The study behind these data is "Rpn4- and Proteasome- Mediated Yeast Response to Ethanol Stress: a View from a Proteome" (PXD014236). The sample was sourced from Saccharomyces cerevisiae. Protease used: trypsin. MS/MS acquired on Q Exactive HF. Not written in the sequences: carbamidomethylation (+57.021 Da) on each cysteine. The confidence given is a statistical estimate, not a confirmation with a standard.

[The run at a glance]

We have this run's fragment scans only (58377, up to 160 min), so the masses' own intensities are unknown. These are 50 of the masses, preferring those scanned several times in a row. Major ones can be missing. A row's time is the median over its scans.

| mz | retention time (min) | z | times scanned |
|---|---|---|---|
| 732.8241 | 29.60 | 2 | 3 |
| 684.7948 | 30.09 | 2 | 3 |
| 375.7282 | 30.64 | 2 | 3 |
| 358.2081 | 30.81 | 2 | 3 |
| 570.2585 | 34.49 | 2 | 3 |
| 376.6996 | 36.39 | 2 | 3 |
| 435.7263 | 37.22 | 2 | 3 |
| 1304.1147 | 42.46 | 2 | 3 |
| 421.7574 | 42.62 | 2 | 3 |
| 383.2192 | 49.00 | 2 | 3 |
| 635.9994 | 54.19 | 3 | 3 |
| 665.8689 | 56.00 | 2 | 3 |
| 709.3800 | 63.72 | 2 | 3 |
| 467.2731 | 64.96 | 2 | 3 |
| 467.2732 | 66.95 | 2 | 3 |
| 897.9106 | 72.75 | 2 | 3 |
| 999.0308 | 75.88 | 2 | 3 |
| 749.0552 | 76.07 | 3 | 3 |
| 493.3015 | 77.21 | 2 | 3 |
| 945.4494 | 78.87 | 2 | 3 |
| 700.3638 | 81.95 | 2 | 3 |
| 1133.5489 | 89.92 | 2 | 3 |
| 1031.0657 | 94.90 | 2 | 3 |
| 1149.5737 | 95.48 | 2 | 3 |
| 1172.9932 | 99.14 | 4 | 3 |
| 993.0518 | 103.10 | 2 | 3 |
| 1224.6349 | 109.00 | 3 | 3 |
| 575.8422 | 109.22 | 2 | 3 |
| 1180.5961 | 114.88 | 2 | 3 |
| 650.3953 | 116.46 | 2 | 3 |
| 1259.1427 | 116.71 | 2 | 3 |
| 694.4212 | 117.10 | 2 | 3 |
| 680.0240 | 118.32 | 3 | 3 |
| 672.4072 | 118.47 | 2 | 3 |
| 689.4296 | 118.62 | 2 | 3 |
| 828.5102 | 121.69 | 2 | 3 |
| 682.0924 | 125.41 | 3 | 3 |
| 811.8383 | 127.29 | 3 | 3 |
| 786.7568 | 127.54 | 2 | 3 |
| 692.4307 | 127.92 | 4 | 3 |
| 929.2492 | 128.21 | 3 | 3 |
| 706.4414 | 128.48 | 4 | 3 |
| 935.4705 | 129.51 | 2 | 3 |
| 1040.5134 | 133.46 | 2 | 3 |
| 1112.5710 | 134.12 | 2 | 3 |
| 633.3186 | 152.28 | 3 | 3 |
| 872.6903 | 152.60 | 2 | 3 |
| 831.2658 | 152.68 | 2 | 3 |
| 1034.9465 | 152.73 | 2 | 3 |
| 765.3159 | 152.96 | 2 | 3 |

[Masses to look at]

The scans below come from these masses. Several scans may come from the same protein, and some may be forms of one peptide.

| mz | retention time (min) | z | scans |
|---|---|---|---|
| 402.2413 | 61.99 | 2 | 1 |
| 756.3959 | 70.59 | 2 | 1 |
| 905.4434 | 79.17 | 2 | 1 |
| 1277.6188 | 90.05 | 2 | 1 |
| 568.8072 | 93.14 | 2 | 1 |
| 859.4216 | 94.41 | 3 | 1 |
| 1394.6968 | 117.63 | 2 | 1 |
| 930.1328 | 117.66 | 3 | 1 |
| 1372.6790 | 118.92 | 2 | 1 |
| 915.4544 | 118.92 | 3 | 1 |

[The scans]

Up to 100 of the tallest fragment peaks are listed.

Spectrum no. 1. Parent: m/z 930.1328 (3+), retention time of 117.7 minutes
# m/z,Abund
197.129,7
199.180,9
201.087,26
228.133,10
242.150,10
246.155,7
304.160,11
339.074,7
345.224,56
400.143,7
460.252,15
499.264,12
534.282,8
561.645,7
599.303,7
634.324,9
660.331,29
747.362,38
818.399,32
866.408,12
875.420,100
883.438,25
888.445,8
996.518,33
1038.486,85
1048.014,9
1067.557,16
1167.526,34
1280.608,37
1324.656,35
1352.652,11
Proposed sequence: IIGPNAGEMIAEAGLALEYGASAEDVAR - 0.99
Source protein: Dihydrolipoyl dehydrogenase, mitochondrial (LPD1, P09624)
Peak assignments:
ion	m/z
a2	199.18
internal AE	201.09
internal AGL	242.15
y2	246.16
y3	345.22
y4	460.25
y6	660.33
y7	747.36
y8	818.40
b9-NH3	866.41
y9	875.42
b9	883.44
b10	996.52
y10	1038.49
b11	1067.56
y11	1167.53
y12	1280.61
b14	1324.66

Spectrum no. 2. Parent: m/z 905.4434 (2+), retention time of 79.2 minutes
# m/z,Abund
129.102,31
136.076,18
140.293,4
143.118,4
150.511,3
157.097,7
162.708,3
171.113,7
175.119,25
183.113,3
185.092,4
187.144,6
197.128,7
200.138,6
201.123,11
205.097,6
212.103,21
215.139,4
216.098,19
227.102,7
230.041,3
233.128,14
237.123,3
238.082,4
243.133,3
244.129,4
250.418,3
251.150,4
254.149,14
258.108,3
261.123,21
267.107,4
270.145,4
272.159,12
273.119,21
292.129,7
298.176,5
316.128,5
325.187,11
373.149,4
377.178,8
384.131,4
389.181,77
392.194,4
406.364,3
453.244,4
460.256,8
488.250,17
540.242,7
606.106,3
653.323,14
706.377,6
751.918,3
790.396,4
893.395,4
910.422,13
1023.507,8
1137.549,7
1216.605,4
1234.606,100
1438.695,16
Proposed sequence: GVSQGFPNIQEIYSDR - 0.99
Source protein: Ammonia transport outward protein 3 (ATO3, Q12359)
Peak assignments:
ion	m/z
a2	129.10
immonium Y	136.08
b2	157.10
y1	175.12
internal GF	205.10
internal PN	212.10
internal EI-CO	215.14
internal SQ	216.10
internal EI	243.13
b3	244.13
internal QE	258.11
y2-NH3	273.12
internal PNI	325.19
y3	377.18
internal PNIQ	453.24
y4	540.24
y5	653.32
y7-NH3	893.40
y7	910.42
y8	1023.51
y9	1137.55
y10-H2O	1216.61
y10	1234.61
y12	1438.70

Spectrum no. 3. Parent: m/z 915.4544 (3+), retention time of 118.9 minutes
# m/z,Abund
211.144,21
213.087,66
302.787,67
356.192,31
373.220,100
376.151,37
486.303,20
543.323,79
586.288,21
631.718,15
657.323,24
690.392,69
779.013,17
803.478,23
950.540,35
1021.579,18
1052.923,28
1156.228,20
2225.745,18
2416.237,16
Proposed sequence: PDYPIATQDTLTEYDAFLFGIPTR - 0.90
Source protein: Protoplast secreted protein 2 (PST2, Q12335)
Peak assignments:
ion	m/z
internal PI	211.14
b2	213.09
y3-NH3	356.19
y3	373.22
b3	376.15
y4	486.30
y5	543.32
b5	586.29
b6	657.32
y6	690.39
y7	803.48
y8	950.54
y9	1021.58

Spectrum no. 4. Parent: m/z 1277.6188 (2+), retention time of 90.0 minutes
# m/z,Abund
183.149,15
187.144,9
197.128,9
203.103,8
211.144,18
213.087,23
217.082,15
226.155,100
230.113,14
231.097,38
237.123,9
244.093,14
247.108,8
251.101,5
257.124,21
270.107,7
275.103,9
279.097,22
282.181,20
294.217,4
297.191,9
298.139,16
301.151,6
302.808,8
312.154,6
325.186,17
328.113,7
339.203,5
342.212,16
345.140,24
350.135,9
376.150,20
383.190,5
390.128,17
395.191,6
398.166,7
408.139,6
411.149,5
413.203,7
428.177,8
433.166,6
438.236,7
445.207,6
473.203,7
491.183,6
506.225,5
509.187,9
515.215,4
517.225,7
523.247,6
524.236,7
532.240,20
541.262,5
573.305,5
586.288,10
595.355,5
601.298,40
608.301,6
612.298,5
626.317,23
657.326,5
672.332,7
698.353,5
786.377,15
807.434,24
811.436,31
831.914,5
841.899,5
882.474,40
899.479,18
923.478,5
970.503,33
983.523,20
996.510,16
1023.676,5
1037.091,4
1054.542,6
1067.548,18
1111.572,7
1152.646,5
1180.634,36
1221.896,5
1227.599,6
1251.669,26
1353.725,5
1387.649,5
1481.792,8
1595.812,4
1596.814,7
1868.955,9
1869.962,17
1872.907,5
Proposed sequence: ALGGAPKPDYPIATQDTLTEYDAF - 0.90
Source protein: Protoplast secreted protein 2 (PST2, Q12335)
Peak assignments:
ion	m/z
y2	237.12
y4	515.22
b7	595.36
b9	807.43
b10	970.50
b11	1067.55
a12	1152.65
b12	1180.63
b13	1251.67
b16	1595.81
b16 isotope	1596.81

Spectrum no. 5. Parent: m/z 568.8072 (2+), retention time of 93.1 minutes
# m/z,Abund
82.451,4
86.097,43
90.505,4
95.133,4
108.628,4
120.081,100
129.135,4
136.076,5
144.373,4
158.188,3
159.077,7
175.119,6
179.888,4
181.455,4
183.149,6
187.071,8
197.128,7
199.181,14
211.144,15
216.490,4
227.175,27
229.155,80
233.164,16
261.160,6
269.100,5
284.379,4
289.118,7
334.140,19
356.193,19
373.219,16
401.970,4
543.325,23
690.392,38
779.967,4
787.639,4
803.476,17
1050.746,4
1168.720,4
Against scan 3, the neutral mass is about 1607.74 Da lighter. Recurring here: scan 3's y3, y5, y6 and y7.
Proposed sequence: DAFLFGIPTR - 0.99
Source protein: Protoplast secreted protein 2 (PST2, Q12335)
Peak assignments:
ion	m/z
immonium L/I	86.10
immonium F	120.08
a2	159.08
y1	175.12
internal IP-CO	183.15
b2	187.07
internal IP	211.14
internal FL-CO	233.16
internal FL	261.16
b3	334.14
y3-NH3	356.19
y3	373.22
y5	543.33
y6	690.39
y7	803.48

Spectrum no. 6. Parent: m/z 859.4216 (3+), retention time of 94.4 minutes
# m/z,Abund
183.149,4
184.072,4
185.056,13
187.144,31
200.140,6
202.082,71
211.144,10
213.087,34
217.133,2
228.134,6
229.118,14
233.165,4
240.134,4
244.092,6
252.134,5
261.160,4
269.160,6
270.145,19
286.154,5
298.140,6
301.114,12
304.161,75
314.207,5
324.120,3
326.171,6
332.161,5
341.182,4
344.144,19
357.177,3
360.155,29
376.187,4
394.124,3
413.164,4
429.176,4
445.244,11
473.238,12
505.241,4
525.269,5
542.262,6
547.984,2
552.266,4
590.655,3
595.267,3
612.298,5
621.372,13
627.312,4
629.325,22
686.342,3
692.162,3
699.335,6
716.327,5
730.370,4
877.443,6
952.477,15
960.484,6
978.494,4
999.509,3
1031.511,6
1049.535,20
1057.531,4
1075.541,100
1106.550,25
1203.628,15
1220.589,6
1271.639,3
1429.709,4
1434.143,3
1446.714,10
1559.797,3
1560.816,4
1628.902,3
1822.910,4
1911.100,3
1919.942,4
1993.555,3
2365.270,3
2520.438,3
Proposed sequence: SNIDDLPDFLNEKPTFTPLDER - 0.90
Source protein: SAGA complex subunit HFI1 (HFI1, Q12060)
Peak assignments:
ion	m/z
internal LP-CO	183.15
b2-H2O	184.07
b2-NH3	185.06
internal NI-CO	200.14
b2	202.08
internal LP	211.14
internal PD	213.09
internal NI	228.13
internal ID	229.12
internal FL-CO	233.17
internal NE	244.09
internal FL	261.16
y2-H2O	286.15
b3-NH3	298.14
y2	304.16
internal DLP	326.17
internal IDD	344.14
y6-NH3++	357.18
internal PDF	360.16
internal DFL	376.19
b4-NH3	413.16
internal LPDF	473.24
y5-NH3	612.30
y5	629.33
internal PDFLNE	716.33
y6	730.37
y7	877.44
y8-H2O	960.48
y8	978.49
y9-H2O	1057.53
y9	1075.54
y10	1203.63
y12-NH3	1429.71
y12	1446.71
y13	1559.80

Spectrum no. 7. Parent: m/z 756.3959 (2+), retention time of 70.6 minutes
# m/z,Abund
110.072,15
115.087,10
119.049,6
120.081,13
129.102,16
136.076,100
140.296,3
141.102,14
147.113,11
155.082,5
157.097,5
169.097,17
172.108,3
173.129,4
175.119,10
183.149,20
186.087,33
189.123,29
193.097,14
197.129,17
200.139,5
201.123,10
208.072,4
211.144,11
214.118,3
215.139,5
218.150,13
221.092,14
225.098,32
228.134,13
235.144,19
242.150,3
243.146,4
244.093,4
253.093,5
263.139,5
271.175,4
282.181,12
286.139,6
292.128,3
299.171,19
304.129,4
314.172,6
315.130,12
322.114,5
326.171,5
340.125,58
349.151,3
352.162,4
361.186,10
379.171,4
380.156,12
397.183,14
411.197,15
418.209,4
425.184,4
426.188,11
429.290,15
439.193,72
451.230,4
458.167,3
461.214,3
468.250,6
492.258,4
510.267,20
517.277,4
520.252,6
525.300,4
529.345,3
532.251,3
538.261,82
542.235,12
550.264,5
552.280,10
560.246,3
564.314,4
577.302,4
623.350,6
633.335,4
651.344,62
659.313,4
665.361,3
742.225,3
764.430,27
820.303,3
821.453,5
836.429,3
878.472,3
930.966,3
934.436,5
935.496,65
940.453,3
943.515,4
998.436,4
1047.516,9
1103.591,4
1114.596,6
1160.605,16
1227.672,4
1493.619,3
Proposed sequence: SHDVVIIGGGPAGYVA - 0.99
Source protein: Dihydrolipoyl dehydrogenase, mitochondrial (LPD1, P09624)
Peak assignments:
ion	m/z
immonium H	110.07
immonium Y	136.08
internal PA-CO	141.10
internal GP	155.08
internal PA	169.10
y2	189.12
internal GY-CO	193.10
internal GY	221.09
b2	225.10
internal IGG	228.13
internal YV-CO	235.14
internal HD	253.09
internal YV	263.14
internal AGY	292.13
internal DVV	314.17
b3-H2O	322.11
b3	340.13
internal HDV	352.16
a4	411.20
b4	439.19
internal HDVV	451.23
b10++	468.25
a5	510.27
b5-H2O	520.25
b5	538.26
y6	577.30
a6	623.35
b6-H2O	633.34
b6	651.34
b7	764.43
b8	821.45
b9	878.47
b10	935.50
b12	1103.59
b13	1160.61

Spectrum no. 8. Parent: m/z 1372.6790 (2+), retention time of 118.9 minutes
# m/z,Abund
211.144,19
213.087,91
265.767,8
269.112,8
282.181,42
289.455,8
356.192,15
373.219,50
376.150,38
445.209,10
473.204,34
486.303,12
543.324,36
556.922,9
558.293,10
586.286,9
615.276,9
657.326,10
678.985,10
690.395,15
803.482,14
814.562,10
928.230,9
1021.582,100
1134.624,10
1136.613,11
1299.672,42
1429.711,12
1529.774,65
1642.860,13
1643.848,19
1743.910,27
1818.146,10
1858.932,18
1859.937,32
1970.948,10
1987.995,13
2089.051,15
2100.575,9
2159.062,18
Same neutral mass as scan 3, at another charge and at about the same time. The peaks in common include that scan's b5, b6, y3, y4, y5, y6, y7 and y9.
Proposed sequence: PDYPIATQDTLTEYDAFLFGIPTR - 0.99
Source protein: Protoplast secreted protein 2 (PST2, Q12335)
Peak assignments:
ion	m/z
internal PI	211.14
b2	213.09
internal PIA	282.18
y3-NH3	356.19
y3	373.22
b3	376.15
a4	445.21
b4	473.20
y4	486.30
y5	543.32
a5	558.29
b5	586.29
b6	657.33
y6	690.40
y7	803.48
y9	1021.58
y10	1136.61
y11	1299.67
y13	1529.77
y14	1642.86
y15	1743.91
y16	1858.93
y16 isotope	1859.94
y19	2159.06

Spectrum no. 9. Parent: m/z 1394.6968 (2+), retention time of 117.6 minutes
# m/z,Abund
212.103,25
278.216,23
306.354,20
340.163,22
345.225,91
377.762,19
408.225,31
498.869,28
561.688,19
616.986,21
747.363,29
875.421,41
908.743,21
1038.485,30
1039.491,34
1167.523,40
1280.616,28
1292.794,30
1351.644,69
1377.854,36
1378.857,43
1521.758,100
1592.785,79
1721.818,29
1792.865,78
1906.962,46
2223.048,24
The same neutral mass as scan 1, in a different charge state and at about the same time. Shared peaks include that scan's y3, y7, y9, y10, y11 and y12.
Proposed sequence: IIGPNAGEMIAEAGLALEYGASAEDVAR - 0.90
Source protein: Dihydrolipoyl dehydrogenase, mitochondrial (LPD1, P09624)
Peak assignments:
ion	m/z
internal PN	212.10
internal GPNA	340.16
y3	345.23
y7	747.36
y9	875.42
y10	1038.49
y10 isotope	1039.49
y11	1167.52
y12	1280.62
y13	1351.64
y15	1521.76
y16	1592.79
y17	1721.82
y18	1792.87
y22	2223.05

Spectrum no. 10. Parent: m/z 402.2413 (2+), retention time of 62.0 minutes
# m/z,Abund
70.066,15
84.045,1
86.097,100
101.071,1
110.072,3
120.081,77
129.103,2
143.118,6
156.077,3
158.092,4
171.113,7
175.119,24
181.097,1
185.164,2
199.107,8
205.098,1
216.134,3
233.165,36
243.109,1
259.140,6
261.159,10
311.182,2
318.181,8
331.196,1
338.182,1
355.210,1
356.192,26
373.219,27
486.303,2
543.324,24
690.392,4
Relative to scan 5, the neutral mass is about 333.13 Da lighter. The peaks in common include that scan's y1, y3, y5 and y6.
Proposed sequence: LFGIPTR - 0.99
Source protein: Protoplast secreted protein 2 (PST2, Q12335)
Peak assignments:
ion	m/z
immonium P	70.07
immonium L/I	86.10
immonium F	120.08
internal GI-CO	143.12
y1-NH3	158.09
internal GI	171.11
y1	175.12
internal PT-H2O	181.10
internal PT	199.11
internal FG	205.10
a2	233.17
y2-NH3	259.14
b2	261.16
b3	318.18
y3-H2O	355.21
y3-NH3	356.19
y3	373.22
y4	486.30
y5	543.32
y6	690.39

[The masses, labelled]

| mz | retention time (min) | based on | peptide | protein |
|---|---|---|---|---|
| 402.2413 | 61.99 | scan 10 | LFGIPTR | PST2 |
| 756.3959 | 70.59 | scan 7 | SHDVVIIGGGPAGYVA | LPD1 |
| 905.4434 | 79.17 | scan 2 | GVSQGFPNIQEIYSDR | ATO3 |
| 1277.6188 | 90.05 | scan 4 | ALGGAPKPDYPIATQDTLTEYDAF | PST2 |
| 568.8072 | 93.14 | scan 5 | DAFLFGIPTR | PST2 |
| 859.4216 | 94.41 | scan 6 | SNIDDLPDFLNEKPTFTPLDER | HFI1 |
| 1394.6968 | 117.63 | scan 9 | IIGPNAGEMIAEAGLALEYGASAEDVAR | LPD1 |
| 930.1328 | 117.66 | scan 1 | IIGPNAGEMIAEAGLALEYGASAEDVAR | LPD1 |
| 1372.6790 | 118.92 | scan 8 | PDYPIATQDTLTEYDAFLFGIPTR | PST2 |
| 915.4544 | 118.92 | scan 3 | PDYPIATQDTLTEYDAFLFGIPTR | PST2 |

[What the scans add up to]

- Scans 1, 7 and 9: 2 peptides of Dihydrolipoyl dehydrogenase, mitochondrial (LPD1, P09624). These scans cover residues 26-41 and 446-473 of its 499 residues.
- Scans 3, 4, 5, 8 and 10: 4 peptides of Protoplast secreted protein 2 (PST2, Q12335). These scans cover residues 49-79 of its 198 residues.